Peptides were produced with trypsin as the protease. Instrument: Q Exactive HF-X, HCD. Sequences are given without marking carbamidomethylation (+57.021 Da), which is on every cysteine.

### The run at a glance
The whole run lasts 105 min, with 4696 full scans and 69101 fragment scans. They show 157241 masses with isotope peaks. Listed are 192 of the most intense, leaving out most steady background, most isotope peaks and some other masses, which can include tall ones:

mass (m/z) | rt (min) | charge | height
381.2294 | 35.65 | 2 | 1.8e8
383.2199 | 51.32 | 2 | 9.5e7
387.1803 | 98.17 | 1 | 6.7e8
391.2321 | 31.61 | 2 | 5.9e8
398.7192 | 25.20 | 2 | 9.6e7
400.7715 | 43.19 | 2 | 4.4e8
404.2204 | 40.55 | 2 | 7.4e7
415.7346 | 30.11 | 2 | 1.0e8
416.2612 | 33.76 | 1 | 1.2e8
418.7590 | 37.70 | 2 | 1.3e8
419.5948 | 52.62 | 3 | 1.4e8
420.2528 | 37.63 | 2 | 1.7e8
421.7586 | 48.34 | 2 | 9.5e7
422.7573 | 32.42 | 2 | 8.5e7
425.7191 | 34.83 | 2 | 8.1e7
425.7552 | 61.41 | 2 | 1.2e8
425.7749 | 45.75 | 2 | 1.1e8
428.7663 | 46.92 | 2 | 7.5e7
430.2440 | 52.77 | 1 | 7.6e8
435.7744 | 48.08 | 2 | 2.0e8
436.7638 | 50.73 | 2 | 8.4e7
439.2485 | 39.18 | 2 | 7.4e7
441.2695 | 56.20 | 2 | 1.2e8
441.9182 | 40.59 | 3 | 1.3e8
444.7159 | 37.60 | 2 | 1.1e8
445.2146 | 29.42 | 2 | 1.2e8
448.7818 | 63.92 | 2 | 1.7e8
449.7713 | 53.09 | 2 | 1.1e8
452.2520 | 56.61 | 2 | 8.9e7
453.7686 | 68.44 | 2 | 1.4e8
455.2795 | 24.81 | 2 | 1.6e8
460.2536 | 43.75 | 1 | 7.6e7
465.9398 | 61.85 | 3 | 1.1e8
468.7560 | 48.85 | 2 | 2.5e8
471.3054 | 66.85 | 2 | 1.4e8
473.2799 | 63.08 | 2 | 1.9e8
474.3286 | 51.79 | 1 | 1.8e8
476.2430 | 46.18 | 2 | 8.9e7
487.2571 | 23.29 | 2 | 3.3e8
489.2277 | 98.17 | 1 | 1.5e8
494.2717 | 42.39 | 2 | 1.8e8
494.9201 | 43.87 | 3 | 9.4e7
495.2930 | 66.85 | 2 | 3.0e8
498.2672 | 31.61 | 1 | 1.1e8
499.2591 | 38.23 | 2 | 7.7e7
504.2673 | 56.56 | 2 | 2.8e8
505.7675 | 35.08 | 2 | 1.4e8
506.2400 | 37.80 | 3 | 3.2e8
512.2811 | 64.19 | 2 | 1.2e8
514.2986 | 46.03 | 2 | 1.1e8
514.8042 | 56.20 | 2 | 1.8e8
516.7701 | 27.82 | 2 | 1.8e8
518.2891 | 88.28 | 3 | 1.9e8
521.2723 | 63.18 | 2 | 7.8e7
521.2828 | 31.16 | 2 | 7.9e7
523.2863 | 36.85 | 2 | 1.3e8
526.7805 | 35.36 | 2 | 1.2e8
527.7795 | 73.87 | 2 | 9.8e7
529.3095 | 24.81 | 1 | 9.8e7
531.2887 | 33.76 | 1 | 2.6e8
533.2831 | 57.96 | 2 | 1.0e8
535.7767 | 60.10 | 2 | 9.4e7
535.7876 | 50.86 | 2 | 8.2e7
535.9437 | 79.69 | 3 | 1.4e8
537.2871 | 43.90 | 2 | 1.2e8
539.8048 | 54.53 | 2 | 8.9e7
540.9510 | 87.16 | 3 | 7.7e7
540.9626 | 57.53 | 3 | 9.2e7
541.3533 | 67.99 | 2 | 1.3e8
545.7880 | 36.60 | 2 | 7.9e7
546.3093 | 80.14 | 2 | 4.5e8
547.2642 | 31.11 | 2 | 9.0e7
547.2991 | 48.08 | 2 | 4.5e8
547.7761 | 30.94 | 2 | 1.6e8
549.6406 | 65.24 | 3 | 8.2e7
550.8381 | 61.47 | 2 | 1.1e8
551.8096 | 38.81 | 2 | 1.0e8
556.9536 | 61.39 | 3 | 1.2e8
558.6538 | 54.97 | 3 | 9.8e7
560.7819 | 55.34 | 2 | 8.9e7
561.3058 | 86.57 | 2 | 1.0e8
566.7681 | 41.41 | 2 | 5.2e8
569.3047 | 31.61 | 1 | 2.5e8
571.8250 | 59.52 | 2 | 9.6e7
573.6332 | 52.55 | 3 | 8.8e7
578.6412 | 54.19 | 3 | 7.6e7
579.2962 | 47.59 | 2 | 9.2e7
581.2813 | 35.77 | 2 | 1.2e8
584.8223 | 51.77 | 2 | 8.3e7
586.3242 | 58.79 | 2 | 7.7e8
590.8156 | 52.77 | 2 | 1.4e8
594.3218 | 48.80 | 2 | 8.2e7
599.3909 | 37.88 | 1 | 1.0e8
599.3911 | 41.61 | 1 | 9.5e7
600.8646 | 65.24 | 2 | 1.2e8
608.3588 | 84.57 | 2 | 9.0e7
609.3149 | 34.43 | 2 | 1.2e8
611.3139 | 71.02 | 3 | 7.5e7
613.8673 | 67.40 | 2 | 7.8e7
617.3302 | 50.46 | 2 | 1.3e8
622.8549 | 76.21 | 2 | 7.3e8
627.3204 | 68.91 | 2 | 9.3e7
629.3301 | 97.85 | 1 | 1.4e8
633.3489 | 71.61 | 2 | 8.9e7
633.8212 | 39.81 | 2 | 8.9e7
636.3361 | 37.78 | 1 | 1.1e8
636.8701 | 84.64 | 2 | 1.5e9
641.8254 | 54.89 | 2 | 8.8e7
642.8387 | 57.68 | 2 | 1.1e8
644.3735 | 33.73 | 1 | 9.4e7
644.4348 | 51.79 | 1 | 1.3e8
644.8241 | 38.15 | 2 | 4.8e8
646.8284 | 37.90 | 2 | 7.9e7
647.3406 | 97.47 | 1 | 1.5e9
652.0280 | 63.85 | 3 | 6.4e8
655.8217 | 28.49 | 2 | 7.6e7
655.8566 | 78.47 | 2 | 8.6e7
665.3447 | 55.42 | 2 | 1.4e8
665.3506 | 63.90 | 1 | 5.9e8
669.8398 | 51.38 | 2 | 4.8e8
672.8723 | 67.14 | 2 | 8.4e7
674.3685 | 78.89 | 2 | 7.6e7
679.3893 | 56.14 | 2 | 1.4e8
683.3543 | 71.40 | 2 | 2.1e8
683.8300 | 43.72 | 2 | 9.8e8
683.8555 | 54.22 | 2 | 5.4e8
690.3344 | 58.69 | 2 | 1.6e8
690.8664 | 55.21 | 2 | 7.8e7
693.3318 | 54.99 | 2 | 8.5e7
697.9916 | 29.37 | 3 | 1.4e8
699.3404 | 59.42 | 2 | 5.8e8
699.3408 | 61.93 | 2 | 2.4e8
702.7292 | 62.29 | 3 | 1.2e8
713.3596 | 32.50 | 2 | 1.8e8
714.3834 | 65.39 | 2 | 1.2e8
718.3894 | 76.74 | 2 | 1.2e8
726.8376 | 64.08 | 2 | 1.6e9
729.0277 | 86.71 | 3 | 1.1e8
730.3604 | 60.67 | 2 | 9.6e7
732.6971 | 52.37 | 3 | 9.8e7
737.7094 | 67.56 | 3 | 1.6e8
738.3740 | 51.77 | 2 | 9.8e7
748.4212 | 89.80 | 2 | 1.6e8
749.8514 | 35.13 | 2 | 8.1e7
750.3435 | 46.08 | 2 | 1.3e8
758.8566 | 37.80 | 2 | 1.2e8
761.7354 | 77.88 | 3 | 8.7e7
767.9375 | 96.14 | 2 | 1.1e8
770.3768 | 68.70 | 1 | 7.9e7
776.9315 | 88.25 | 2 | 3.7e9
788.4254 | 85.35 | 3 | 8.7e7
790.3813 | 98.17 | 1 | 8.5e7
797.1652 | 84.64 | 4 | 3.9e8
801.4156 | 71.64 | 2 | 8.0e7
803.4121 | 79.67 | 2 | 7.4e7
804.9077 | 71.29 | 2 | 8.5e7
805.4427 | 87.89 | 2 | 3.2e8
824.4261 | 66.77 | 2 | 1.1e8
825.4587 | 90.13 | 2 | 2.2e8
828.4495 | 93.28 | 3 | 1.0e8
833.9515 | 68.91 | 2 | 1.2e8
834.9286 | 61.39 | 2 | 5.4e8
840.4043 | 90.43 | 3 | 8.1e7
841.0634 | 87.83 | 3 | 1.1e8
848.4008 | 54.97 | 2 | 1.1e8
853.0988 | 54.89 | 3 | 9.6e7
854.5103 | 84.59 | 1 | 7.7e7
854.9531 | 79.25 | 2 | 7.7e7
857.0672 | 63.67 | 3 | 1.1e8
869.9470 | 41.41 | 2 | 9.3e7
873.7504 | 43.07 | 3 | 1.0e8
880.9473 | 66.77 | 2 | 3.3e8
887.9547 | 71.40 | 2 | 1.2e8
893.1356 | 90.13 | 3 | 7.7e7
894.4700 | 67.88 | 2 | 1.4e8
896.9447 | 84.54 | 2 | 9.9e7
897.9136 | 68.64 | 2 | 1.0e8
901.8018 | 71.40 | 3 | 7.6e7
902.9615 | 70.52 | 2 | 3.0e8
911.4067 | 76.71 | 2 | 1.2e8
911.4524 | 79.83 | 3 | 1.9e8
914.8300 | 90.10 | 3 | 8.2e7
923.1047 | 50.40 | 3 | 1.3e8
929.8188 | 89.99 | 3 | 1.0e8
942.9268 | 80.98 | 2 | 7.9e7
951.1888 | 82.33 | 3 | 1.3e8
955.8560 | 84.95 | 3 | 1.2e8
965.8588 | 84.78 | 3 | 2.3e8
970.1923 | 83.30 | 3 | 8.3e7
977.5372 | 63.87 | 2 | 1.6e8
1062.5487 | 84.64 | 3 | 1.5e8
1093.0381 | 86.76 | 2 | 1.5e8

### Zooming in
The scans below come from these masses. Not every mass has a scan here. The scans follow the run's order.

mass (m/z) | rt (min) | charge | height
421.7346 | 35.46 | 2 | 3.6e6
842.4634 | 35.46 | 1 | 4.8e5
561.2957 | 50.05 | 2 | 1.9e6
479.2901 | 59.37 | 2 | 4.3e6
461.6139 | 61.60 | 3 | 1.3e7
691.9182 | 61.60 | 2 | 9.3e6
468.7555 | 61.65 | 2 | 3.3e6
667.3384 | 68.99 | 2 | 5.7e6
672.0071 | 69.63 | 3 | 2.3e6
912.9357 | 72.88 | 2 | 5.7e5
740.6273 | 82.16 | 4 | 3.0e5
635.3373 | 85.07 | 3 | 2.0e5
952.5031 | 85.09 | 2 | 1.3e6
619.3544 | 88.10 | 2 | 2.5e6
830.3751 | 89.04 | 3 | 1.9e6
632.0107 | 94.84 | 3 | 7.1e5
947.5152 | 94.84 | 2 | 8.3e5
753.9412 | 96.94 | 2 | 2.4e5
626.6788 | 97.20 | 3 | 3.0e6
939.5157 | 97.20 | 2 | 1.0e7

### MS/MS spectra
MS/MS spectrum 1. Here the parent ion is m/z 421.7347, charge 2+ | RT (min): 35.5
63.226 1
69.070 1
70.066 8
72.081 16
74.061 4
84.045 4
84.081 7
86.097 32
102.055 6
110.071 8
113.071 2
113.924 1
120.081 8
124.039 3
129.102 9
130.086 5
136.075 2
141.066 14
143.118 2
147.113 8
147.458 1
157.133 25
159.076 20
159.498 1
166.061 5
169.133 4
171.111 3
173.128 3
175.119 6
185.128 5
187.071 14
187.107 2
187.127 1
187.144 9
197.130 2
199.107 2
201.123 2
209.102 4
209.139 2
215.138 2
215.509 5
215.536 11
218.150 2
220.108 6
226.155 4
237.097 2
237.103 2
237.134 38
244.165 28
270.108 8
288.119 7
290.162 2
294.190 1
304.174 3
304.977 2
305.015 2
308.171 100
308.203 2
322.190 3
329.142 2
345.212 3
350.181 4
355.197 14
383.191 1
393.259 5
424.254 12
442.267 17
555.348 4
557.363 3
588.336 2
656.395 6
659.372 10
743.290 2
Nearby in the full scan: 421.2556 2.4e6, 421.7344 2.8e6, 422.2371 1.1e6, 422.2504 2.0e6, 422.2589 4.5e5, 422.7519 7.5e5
Marked peaks: {"147.11": "y1", "244.17": "y2", "345.21": "y3", "442.27": "y4", "555.35": "y5", "656.40": "y6", "187.07": "b2", "288.12": "b3", "129.10": "y1-H2O", "130.09": "y1-NH3", "226.16": "y2-H2O", "424.25": "y4-H2O", "270.11": "b3-H2O", "383.19": "b4-H2O", "159.08": "a2", "70.07": "imm P", "74.06": "imm T", "84.05": "imm E-H2O", "84.08": "imm K-NH3", "86.10": "imm L/I", "102.06": "imm E"}
Peptide call: GETIPTPK, almost certain

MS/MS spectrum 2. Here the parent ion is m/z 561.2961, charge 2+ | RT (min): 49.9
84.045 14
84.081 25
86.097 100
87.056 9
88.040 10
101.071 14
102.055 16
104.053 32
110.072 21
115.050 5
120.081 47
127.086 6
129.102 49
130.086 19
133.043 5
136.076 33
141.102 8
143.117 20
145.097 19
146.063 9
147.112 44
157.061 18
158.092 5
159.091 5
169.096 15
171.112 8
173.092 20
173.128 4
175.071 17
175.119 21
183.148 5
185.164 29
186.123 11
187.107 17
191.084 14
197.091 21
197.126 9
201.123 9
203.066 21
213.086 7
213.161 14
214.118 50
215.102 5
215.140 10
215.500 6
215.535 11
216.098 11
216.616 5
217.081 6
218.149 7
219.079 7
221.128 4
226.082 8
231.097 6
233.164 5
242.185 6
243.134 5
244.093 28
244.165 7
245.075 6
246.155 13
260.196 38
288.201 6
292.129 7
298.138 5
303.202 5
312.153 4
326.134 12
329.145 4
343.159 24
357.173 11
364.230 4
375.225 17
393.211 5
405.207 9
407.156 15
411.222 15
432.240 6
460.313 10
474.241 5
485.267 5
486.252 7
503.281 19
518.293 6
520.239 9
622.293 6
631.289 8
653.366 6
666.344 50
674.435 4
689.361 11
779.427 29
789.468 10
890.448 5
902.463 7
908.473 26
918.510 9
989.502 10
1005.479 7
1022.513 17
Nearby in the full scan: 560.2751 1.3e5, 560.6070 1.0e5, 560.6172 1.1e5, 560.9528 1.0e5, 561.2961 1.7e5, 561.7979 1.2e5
Marked peaks: {"147.11": "y1", "260.20": "y2", "375.23": "y3", "503.28": "y4", "666.34": "y5", "779.43": "y6", "908.47": "y7", "1022.51": "y8", "214.12": "b2", "343.16": "b3", "129.10": "y1-H2O", "130.09": "y1-NH3", "242.19": "y2-H2O", "485.27": "y4-H2O", "486.25": "y4-NH3", "1005.48": "y8-NH3", "197.09": "b2-NH3", "326.13": "b3-NH3", "186.12": "a2", "407.16": "YQD internal", "520.24": "NELY internal", "84.05": "imm E-H2O", "84.08": "imm K-NH3", "86.10": "imm L/I", "87.06": "imm N", "88.04": "imm D", "101.07": "imm Q", "102.06": "imm E", "136.08": "imm Y"}
Peptide call: VNELYQDLK, almost certain

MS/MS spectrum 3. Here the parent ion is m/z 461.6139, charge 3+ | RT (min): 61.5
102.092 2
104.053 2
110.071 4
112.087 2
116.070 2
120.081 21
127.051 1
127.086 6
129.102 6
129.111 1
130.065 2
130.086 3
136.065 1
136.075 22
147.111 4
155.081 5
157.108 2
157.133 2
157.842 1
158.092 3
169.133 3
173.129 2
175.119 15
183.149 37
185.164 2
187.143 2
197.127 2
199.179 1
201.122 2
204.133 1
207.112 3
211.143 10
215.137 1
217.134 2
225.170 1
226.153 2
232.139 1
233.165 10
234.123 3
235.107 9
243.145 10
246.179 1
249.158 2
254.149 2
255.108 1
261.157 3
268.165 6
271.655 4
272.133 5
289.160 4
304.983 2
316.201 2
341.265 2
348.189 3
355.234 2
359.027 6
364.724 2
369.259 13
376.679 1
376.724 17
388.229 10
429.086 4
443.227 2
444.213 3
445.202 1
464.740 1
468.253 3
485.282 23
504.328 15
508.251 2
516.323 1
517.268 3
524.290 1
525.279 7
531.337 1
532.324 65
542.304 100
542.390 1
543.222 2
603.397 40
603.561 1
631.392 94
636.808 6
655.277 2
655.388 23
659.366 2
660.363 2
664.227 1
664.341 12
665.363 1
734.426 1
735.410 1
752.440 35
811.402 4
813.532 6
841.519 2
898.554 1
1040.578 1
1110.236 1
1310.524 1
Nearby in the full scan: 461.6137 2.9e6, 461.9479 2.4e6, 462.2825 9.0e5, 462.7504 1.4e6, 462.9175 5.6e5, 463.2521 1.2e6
Marked peaks: {"175.12": "y1", "289.16": "y2", "388.23": "y3", "485.28": "y4", "243.15": "y4^2+", "542.30": "y5", "271.66": "y5^2+", "655.39": "y6", "752.44": "y7", "376.72": "y7^2+", "369.26": "b3", "532.32": "b4", "631.39": "b5", "316.20": "b5^2+", "364.72": "b6^2+", "841.52": "b7", "898.55": "b8", "157.11": "y1-H2O", "158.09": "y1-NH3", "272.13": "y2-NH3", "468.25": "y4-NH3", "525.28": "y5-NH3", "735.41": "y7-NH3", "127.09": "b2-NH3^2+", "129.11": "a1", "341.27": "a3", "504.33": "a4", "603.40": "a5", "813.53": "a7", "155.08": "GP internal", "169.13": "VP-CO internal", "183.15": "PI-CO internal", "197.13": "VP internal", "211.14": "PI internal", "254.15": "GPV internal", "268.17": "PIG internal", "112.09": "imm R-NH3", "136.08": "imm Y"}
Peptide call: RLVYVPIGPVNR, almost certain

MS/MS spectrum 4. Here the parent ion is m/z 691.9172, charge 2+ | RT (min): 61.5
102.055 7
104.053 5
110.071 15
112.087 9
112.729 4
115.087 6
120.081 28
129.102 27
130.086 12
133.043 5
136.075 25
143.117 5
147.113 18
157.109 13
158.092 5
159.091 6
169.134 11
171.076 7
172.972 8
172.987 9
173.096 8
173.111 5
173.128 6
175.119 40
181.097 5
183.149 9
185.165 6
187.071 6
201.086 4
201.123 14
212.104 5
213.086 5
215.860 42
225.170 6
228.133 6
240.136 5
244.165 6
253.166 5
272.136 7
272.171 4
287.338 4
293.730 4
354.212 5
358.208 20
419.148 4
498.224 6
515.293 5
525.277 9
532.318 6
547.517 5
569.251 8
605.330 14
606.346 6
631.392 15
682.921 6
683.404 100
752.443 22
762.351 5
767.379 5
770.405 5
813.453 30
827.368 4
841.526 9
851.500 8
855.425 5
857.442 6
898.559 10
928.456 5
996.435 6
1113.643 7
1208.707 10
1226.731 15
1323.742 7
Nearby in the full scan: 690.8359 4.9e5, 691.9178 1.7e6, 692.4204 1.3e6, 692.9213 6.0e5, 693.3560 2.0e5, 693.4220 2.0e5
The same neutral mass as scan 3, in a different charge state and at about the same time. The peaks in common include scan 3's b4, b5, b7, b8, y1 and y7.
Marked peaks: {"175.12": "y1", "752.44": "y7", "851.50": "y8", "1113.64": "y10", "1226.73": "y11", "532.32": "b4", "631.39": "b5", "841.53": "b7", "898.56": "b8", "1208.71": "b11", "157.11": "y1-H2O", "158.09": "y1-NH3", "272.14": "y2-NH3", "525.28": "y5-NH3", "253.17": "b2-NH3", "515.29": "b4-NH3", "682.92": "prec-H2O^2+", "683.40": "prec-NH3^2+", "112.09": "imm R-NH3", "136.08": "imm Y"}
Peptide call: RLVYVPIGPVNR, almost certain

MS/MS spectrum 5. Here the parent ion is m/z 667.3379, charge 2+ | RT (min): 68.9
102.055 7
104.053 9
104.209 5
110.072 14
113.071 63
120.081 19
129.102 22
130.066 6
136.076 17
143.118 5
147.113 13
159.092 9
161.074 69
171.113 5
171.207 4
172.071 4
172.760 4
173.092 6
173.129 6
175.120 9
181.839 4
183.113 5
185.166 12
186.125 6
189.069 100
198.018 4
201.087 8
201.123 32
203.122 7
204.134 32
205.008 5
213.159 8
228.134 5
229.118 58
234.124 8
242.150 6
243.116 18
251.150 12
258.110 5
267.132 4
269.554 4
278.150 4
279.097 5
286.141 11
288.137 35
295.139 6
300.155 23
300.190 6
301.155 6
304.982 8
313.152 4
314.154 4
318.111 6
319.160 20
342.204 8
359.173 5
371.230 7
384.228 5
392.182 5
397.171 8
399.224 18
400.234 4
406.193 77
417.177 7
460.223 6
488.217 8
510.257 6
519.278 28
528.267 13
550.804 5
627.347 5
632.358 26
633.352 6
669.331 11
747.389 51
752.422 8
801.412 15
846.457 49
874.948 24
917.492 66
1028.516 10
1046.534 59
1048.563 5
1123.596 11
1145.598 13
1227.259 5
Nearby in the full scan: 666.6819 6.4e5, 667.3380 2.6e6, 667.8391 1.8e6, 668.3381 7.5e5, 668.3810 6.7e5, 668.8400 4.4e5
Marked peaks: {"147.11": "y1", "204.13": "y2", "319.16": "y3", "406.19": "y4", "519.28": "y5", "632.36": "y6", "747.39": "y7", "846.46": "y8", "917.49": "y9", "1046.53": "y10", "1145.60": "y11", "189.07": "b2", "288.14": "b3", "417.18": "b4", "488.22": "b5", "129.10": "y1-H2O", "186.13": "y2-H2O", "1028.52": "y10-H2O", "161.07": "a2", "460.22": "a5", "143.12": "AV-CO internal", "171.11": "AV internal", "173.09": "EA-CO internal", "173.13": "IS-CO internal", "183.11": "IS-H2O internal", "201.09": "EA internal", "201.12": "IS internal", "229.12": "VE internal", "286.14": "AVD internal", "300.16": "VEA internal", "342.20": "DLI internal", "399.22": "VEAV internal", "102.06": "imm E", "104.05": "imm M"}
Peptide call: GMVEAVDLISDGK, almost certain

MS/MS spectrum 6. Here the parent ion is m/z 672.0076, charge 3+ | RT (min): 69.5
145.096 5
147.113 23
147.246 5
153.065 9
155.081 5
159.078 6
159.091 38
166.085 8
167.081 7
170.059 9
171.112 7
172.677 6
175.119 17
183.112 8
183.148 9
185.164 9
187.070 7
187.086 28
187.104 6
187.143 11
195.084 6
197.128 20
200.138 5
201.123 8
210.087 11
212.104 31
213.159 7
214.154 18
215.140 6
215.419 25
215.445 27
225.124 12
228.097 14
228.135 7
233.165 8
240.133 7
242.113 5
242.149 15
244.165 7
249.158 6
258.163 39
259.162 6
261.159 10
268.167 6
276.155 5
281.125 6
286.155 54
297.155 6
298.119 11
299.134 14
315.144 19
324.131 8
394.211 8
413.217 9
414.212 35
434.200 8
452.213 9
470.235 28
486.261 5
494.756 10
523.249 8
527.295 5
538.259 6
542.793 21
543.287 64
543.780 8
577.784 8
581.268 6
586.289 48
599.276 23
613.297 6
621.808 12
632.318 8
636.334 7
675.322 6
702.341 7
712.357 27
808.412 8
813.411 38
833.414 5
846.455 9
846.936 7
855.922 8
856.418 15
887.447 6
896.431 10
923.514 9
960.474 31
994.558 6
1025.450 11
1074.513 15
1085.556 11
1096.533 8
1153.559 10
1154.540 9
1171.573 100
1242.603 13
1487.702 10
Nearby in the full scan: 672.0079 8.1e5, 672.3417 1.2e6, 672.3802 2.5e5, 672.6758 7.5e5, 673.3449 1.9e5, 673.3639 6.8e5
Marked peaks: {"147.11": "y1", "276.16": "y2", "413.22": "y3", "470.24": "y4", "599.28": "y5", "712.36": "y6", "813.41": "y7", "960.47": "y8", "1074.51": "y9", "1171.57": "y10", "586.29": "y10^2+", "1242.60": "y11", "621.81": "y11^2+", "1487.70": "y14", "286.16": "b2", "414.21": "b3", "527.30": "b4", "581.27": "y5-H2O", "1153.56": "y10-H2O", "1154.54": "y10-NH3", "577.78": "y10-NH3^2+", "613.30": "y11-NH3^2+", "855.92": "y16-H2O^2+", "856.42": "y16-NH3^2+", "258.16": "a2", "171.11": "LG internal", "187.07": "EG internal", "187.14": "TL-CO internal", "197.13": "TL-H2O internal", "212.10": "PN internal", "214.15": "QL-CO internal", "215.14": "TL internal", "242.15": "QL internal", "315.14": "WQ internal", "324.13": "EGH internal", "702.34": "PNFTLE internal", "159.09": "imm W"}
Peptide call: VWQLGSTAPNFTLEGHEK, almost certain

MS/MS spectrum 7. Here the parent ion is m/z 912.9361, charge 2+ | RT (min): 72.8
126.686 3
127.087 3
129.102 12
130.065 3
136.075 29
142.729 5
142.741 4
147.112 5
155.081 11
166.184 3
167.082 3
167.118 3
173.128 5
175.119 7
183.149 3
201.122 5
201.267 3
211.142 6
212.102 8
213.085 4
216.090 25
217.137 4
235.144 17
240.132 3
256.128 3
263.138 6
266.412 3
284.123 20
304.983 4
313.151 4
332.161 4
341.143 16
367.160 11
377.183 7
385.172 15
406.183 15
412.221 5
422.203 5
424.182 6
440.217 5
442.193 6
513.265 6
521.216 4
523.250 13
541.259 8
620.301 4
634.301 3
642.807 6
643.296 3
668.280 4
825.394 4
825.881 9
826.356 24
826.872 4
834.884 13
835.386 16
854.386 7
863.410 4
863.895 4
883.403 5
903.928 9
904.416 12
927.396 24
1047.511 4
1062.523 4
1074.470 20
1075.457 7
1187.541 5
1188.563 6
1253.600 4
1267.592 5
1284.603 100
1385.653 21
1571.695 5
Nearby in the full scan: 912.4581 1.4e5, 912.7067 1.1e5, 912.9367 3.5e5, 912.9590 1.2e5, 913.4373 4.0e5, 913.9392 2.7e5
Marked peaks: {"175.12": "y1", "406.18": "y3", "521.22": "y4", "668.28": "y5", "826.36": "y7", "927.40": "y8", "1074.47": "y9", "1187.54": "y10", "1284.60": "y11", "642.81": "y11^2+", "1385.65": "y12", "1571.70": "y14", "834.88": "y15^2+", "863.41": "y16^2+", "440.22": "b5", "541.26": "b6", "1267.59": "y11-NH3", "634.30": "y11-NH3^2+", "825.88": "y15-H2O^2+", "854.39": "y16-H2O^2+", "422.20": "b5-H2O", "523.25": "b6-H2O", "620.30": "b7-H2O", "129.10": "a2", "412.22": "a5", "513.27": "a6", "903.93": "prec-H2O^2+", "904.42": "prec-NH3^2+", "127.09": "GP-CO internal", "155.08": "GP internal", "183.15": "PL-CO internal", "211.14": "PL internal", "212.10": "GPG internal", "284.12": "PGE internal", "341.14": "GPGE internal", "385.17": "PGET internal", "835.39": "y15^2+ 13C"}
Peptide call: VGPGETPLFTGTFDCAR, almost certain

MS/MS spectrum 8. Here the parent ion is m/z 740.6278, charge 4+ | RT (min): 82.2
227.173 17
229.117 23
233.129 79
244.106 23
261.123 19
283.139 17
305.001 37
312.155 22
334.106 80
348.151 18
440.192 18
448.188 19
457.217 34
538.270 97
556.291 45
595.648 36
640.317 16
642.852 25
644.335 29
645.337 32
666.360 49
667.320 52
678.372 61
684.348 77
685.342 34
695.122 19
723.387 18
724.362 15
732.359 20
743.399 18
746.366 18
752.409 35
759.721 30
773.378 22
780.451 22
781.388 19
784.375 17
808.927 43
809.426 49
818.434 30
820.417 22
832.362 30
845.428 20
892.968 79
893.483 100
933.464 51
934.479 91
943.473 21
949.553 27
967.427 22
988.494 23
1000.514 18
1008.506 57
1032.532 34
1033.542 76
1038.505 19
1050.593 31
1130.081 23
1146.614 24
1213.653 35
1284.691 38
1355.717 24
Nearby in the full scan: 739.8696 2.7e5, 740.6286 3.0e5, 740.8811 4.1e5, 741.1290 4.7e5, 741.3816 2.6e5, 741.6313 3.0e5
Marked peaks: {"538.27": "y4", "666.36": "y5", "949.55": "y8", "1050.59": "y9", "1213.65": "y10", "1284.69": "y11", "642.85": "y11^2+", "1355.72": "y12", "678.37": "y12^2+", "808.93": "y14^2+", "892.97": "y16^2+", "595.65": "y16^3+", "1008.51": "y19^2+", "244.11": "b2", "457.22": "b4", "556.29": "b5", "684.35": "b6", "781.39": "b7", "261.12": "y4-NH3^2+", "743.40": "y13-NH3^2+", "1130.08": "y21-NH3^2+", "440.19": "b4-NH3", "667.32": "b6-NH3", "227.17": "LL internal", "283.14": "PAN internal", "348.15": "PYS internal", "809.43": "y14^2+ 13C"}
Peptide call: WGVNVQPYSGSPANFAAYTGLLKPHER, almost certain

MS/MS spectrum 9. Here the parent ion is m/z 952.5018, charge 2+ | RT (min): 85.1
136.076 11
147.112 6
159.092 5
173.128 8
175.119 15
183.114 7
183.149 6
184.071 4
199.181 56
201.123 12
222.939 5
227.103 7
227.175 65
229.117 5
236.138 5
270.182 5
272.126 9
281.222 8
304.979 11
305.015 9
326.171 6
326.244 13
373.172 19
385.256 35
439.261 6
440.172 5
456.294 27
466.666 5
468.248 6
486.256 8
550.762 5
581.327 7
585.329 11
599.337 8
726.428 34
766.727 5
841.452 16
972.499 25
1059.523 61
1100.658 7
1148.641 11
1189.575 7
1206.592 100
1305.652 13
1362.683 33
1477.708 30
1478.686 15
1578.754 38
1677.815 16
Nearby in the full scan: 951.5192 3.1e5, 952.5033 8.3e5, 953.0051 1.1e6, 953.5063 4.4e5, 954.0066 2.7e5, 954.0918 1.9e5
Marked peaks: {"175.12": "y1", "385.26": "y3", "456.29": "y4", "726.43": "y7", "841.45": "y8", "972.50": "y9", "1059.52": "y10", "1206.59": "y11", "1305.65": "y12", "1362.68": "y13", "1477.71": "y14", "1578.75": "y15", "1677.82": "y16", "227.18": "b2", "326.24": "b3", "599.34": "b6", "439.26": "y4-NH3", "1189.58": "y11-NH3", "581.33": "b6-H2O", "199.18": "a2", "173.13": "VT-CO internal", "183.11": "VT-H2O internal", "201.12": "VT internal", "272.13": "DGV internal", "373.17": "VTDG internal"}
Peptide call: LIVTDGVFSMDGNVAPLR, almost certain

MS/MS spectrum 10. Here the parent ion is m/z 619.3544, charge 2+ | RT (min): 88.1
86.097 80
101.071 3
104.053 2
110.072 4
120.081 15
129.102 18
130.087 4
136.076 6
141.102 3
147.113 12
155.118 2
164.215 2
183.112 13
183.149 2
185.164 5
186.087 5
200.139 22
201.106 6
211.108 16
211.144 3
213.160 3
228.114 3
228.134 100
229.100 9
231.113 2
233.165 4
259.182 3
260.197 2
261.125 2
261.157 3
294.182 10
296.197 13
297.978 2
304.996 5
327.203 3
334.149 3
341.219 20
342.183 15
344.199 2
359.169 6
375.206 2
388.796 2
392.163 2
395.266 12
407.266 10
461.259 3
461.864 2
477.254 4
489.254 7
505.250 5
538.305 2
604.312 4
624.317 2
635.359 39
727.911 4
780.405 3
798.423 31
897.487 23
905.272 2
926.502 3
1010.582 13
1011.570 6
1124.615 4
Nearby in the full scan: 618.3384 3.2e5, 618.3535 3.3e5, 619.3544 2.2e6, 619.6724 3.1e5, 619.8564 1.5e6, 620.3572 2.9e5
Marked peaks: {"147.11": "y1", "294.18": "y2", "407.27": "y3", "538.31": "y4", "635.36": "y5", "798.42": "y6", "897.49": "y7", "1010.58": "y8", "1124.62": "y9", "228.13": "b2", "341.22": "b3", "129.10": "y1-H2O", "130.09": "y1-NH3", "211.11": "b2-NH3", "200.14": "a2", "185.16": "IV-CO internal", "201.11": "PM-CO internal", "213.16": "IV internal", "229.10": "PM internal", "233.17": "LF-CO internal", "261.13": "YP internal", "261.16": "LF internal", "327.20": "NIV internal", "342.18": "PML internal", "392.16": "YPM internal", "489.25": "PMLF internal", "505.25": "YPML internal", "86.10": "imm L/I", "104.05": "imm M", "120.08": "imm F", "136.08": "imm Y"}
Peptide call: LNIVYPMLFK, almost certain

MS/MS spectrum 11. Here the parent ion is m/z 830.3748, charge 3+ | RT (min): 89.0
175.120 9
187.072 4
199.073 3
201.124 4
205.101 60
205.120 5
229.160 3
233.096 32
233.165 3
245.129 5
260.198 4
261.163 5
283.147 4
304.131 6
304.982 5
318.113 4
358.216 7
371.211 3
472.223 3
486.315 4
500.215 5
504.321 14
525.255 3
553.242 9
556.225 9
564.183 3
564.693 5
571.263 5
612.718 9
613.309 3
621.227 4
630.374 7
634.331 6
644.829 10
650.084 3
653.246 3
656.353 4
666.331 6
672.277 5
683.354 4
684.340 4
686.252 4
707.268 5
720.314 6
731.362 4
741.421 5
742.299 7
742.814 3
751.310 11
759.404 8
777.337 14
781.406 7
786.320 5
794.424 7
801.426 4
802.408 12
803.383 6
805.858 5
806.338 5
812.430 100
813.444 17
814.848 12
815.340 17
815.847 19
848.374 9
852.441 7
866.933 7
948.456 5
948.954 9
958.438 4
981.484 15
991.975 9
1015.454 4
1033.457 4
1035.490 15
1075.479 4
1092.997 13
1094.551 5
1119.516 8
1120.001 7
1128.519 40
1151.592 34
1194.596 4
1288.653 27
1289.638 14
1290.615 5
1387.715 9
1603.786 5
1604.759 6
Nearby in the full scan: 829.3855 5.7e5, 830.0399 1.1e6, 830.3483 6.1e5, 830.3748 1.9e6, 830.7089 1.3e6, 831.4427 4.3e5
Marked peaks: {"175.12": "y1", "634.33": "y5", "781.41": "y6", "852.44": "y7", "981.48": "y8", "1094.55": "y9", "1151.59": "y10", "1288.65": "y11", "644.83": "y11^2+", "1387.72": "y12", "1603.79": "y14", "802.41": "y14^2+", "866.93": "y15^2+", "948.46": "y16^2+", "991.98": "y17^2+", "1035.49": "y18^2+", "1093.00": "y19^2+", "1128.52": "y20^2+", "233.10": "b2", "304.13": "b3", "1119.52": "y20-H2O^2+", "1120.00": "y20-NH3^2+", "205.10": "a2", "187.07": "AD internal", "201.12": "LS internal", "233.17": "FL-CO internal", "261.16": "FL internal", "318.11": "MAD internal", "948.95": "y16^2+ 13C"}
Peptide call: TMADSSYESEVHGIEAFLSMQR at M+1, almost certain

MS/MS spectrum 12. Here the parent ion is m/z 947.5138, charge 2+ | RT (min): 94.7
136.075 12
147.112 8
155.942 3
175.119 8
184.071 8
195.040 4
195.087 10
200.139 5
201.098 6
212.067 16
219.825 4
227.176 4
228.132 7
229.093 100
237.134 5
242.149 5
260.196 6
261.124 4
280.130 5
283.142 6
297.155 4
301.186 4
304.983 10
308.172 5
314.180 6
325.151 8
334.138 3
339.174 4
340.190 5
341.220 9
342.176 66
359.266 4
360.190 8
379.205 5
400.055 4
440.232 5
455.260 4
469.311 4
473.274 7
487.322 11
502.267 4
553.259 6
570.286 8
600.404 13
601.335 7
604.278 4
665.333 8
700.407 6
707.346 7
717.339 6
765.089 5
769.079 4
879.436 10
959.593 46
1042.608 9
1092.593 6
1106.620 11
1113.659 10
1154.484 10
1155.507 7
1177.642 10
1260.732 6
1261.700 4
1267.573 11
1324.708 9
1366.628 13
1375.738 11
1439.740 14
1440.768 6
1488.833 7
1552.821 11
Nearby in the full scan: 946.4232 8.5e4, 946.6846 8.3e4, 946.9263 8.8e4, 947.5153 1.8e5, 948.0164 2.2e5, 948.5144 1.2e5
Marked peaks: {"147.11": "y1", "260.20": "y2", "359.27": "y3", "487.32": "y4", "600.40": "y5", "959.59": "y8", "1106.62": "y9", "1177.64": "y10", "1324.71": "y11", "1439.74": "y12", "1552.82": "y13", "229.09": "b2", "342.18": "b3", "455.26": "b4", "570.29": "b5", "469.31": "y4-H2O", "1113.66": "y10-CH4SO", "1260.73": "y11-CH4SO", "1488.83": "y13-CH4SO", "212.07": "b2-NH3", "325.15": "b3-NH3", "553.26": "b5-NH3", "201.10": "a2", "314.18": "a3", "200.14": "NI-CO internal", "227.18": "IL internal", "228.13": "NI internal", "242.15": "IQ internal", "261.12": "PY internal", "334.14": "DFA internal", "341.22": "NIL internal", "360.19": "PYV internal", "473.27": "PYVI internal", "601.34": "PYVIQ internal", "136.08": "imm Y"}
Peptide call: NNILDFAM(+15.99)PYVIQVLK, almost certain

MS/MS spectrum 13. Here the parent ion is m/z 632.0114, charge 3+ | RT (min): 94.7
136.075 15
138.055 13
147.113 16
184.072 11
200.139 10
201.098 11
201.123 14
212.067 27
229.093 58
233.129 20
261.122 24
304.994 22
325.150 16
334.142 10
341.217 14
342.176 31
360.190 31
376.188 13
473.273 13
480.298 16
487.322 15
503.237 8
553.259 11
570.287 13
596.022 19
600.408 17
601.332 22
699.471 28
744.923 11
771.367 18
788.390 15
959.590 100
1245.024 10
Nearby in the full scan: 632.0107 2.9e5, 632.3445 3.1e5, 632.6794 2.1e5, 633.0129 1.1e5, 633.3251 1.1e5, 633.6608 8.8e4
Same neutral mass as scan 12, at another charge and at about the same time. Recurring here: that scan's b2, b3, b5, y1, y4, y5 and y8.
Marked peaks: {"147.11": "y1", "487.32": "y4", "600.41": "y5", "699.47": "y6", "959.59": "y8", "480.30": "y8^2+", "229.09": "b2", "342.18": "b3", "570.29": "b5", "788.39": "b7", "212.07": "b2-NH3", "325.15": "b3-NH3", "553.26": "b5-NH3", "771.37": "b7-NH3", "201.10": "a2", "233.13": "PY-CO internal", "261.12": "PY internal", "341.22": "NIL internal", "360.19": "PYV internal", "376.19": "LDF internal", "473.27": "PYVI internal", "601.33": "PYVIQ internal", "136.08": "imm Y"}
Peptide call: NNILDFAM(+15.99)PYVIQVLK, almost certain

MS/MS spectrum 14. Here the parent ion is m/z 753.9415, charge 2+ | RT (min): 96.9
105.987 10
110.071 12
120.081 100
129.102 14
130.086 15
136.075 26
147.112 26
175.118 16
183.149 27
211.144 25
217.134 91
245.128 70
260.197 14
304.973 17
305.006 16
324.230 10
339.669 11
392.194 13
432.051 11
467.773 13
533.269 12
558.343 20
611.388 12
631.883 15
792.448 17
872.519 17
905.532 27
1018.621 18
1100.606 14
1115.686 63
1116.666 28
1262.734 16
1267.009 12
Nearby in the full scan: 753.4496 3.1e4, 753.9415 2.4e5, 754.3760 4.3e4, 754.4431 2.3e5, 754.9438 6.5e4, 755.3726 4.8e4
Marked peaks: {"147.11": "y1", "260.20": "y2", "792.45": "y7", "905.53": "y8", "1018.62": "y9", "1115.69": "y10", "558.34": "y10^2+", "1262.73": "y11", "631.88": "y11^2+", "245.13": "b2", "392.19": "b3", "1100.61": "b10", "129.10": "y1-H2O", "130.09": "y1-NH3", "217.13": "a2", "183.15": "PI-CO internal", "211.14": "PI internal", "120.08": "imm F"}
Peptide call: FPFPILINSAFLK, almost certain

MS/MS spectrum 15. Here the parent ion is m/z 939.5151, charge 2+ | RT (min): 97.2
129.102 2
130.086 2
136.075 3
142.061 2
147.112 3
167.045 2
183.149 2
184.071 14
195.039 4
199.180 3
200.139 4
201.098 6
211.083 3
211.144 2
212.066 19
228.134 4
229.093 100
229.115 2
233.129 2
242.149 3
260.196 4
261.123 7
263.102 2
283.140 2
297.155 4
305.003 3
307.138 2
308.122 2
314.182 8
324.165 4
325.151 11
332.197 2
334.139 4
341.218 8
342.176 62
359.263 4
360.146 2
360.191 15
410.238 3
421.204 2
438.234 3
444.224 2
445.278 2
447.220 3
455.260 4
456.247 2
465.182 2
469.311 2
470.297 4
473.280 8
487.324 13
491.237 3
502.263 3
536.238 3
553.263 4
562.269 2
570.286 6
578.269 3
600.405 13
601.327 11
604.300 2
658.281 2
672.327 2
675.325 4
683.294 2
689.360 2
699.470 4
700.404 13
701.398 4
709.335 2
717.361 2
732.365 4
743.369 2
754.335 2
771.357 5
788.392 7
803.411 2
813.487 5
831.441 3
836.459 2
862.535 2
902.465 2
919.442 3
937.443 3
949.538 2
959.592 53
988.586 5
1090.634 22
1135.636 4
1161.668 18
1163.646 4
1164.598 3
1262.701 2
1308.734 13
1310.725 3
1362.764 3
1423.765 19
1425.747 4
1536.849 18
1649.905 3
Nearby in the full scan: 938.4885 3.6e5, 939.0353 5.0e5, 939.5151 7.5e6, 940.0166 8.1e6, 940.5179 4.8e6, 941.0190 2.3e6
Relative to scan 13, the neutral mass is about 16.00 Da lighter. Shared peaks include that scan's b3, b5, b7, y1, y4, y5, y6 and y8.
Marked peaks: {"147.11": "y1", "260.20": "y2", "359.26": "y3", "487.32": "y4", "600.41": "y5", "699.47": "y6", "862.54": "y7", "959.59": "y8", "1090.63": "y9", "1161.67": "y10", "1308.73": "y11", "1423.77": "y12", "1536.85": "y13", "229.09": "b2", "342.18": "b3", "455.26": "b4", "570.29": "b5", "717.36": "b6", "788.39": "b7", "919.44": "b8", "129.10": "y1-H2O", "130.09": "y1-NH3", "469.31": "y4-H2O", "470.30": "y4-NH3", "211.08": "b2-H2O", "212.07": "b2-NH3", "324.17": "b3-H2O", "325.15": "b3-NH3", "438.23": "b4-NH3", "553.26": "b5-NH3", "771.36": "b7-NH3", "201.10": "a2", "314.18": "a3", "689.36": "a6", "200.14": "NI-CO internal", "228.13": "NI internal", "233.13": "PY-CO internal", "242.15": "IQ internal", "261.12": "PY internal", "263.10": "DF internal", "334.14": "DFA internal", "341.22": "NIL internal", "360.19": "PYV internal", "447.22": "LDFA internal", "456.25": "NILD internal", "465.18": "DFAM internal", "700.40": "PYVIQV internal", "136.08": "imm Y"}
Peptide call: NNILDFAMPYVIQVLK, almost certain

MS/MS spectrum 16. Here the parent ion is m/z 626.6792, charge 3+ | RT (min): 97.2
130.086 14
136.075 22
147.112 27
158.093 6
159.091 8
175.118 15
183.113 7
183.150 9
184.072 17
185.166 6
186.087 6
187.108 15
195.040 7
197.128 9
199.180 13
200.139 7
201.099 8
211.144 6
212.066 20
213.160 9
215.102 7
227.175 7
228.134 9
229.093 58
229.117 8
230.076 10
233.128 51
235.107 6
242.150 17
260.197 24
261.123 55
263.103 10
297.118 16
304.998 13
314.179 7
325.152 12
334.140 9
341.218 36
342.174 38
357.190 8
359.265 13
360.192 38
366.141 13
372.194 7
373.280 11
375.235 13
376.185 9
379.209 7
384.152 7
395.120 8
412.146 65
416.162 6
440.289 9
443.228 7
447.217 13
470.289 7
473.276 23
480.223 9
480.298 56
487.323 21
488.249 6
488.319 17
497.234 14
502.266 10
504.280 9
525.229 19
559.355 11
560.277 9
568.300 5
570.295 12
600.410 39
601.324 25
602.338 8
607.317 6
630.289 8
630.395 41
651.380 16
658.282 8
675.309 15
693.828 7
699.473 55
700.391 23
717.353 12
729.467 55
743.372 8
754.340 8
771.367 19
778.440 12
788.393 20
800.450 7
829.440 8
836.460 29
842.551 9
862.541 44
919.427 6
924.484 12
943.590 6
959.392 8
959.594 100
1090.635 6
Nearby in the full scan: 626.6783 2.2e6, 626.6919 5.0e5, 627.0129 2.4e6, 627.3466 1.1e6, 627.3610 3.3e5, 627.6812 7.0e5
The same neutral mass as scan 15, in a different charge state and at about the same time. Recurring here: scan 15's y2, y3, y4, y5, y6, y7, y8 and y9.
Marked peaks: {"147.11": "y1", "260.20": "y2", "359.27": "y3", "487.32": "y4", "600.41": "y5", "699.47": "y6", "862.54": "y7", "959.59": "y8", "480.30": "y8^2+", "1090.64": "y9", "229.09": "b2", "342.17": "b3", "570.30": "b5", "717.35": "b6", "788.39": "b7", "919.43": "b8", "130.09": "y1-NH3", "470.29": "y4-NH3", "212.07": "b2-NH3", "325.15": "b3-NH3", "771.37": "b7-NH3", "201.10": "a2", "314.18": "a3", "334.14": "DFA internal", "341.22": "NIL internal", "360.19": "PYV internal", "376.19": "LDF internal", "440.29": "VIQV internal", "473.28": "PYVI internal", "504.28": "YVIQ internal", "136.08": "imm Y"}
Peptide call: NNILDFAMPYVIQVLK, almost certain

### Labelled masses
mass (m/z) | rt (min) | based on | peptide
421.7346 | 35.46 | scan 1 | GETIPTPK
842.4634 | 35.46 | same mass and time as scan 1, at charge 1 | GETIPTPK
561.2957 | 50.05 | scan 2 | VNELYQDLK
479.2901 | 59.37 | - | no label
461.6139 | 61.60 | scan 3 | RLVYVPIGPVNR
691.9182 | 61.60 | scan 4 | RLVYVPIGPVNR
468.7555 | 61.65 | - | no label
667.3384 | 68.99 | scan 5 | GMVEAVDLISDGK
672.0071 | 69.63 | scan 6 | VWQLGSTAPNFTLEGHEK
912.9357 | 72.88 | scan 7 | VGPGETPLFTGTFDCAR
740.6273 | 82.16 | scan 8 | WGVNVQPYSGSPANFAAYTGLLKPHER
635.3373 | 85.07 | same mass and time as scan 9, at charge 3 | LIVTDGVFSMDGNVAPLR
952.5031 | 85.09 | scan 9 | LIVTDGVFSMDGNVAPLR
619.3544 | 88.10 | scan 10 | LNIVYPMLFK
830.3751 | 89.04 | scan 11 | TMADSSYESEVHGIEAFLSMQR at M+1
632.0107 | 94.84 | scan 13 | NNILDFAM(+15.99)PYVIQVLK
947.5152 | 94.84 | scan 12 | NNILDFAM(+15.99)PYVIQVLK
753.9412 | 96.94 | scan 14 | FPFPILINSAFLK
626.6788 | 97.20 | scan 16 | NNILDFAMPYVIQVLK
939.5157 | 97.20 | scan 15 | NNILDFAMPYVIQVLK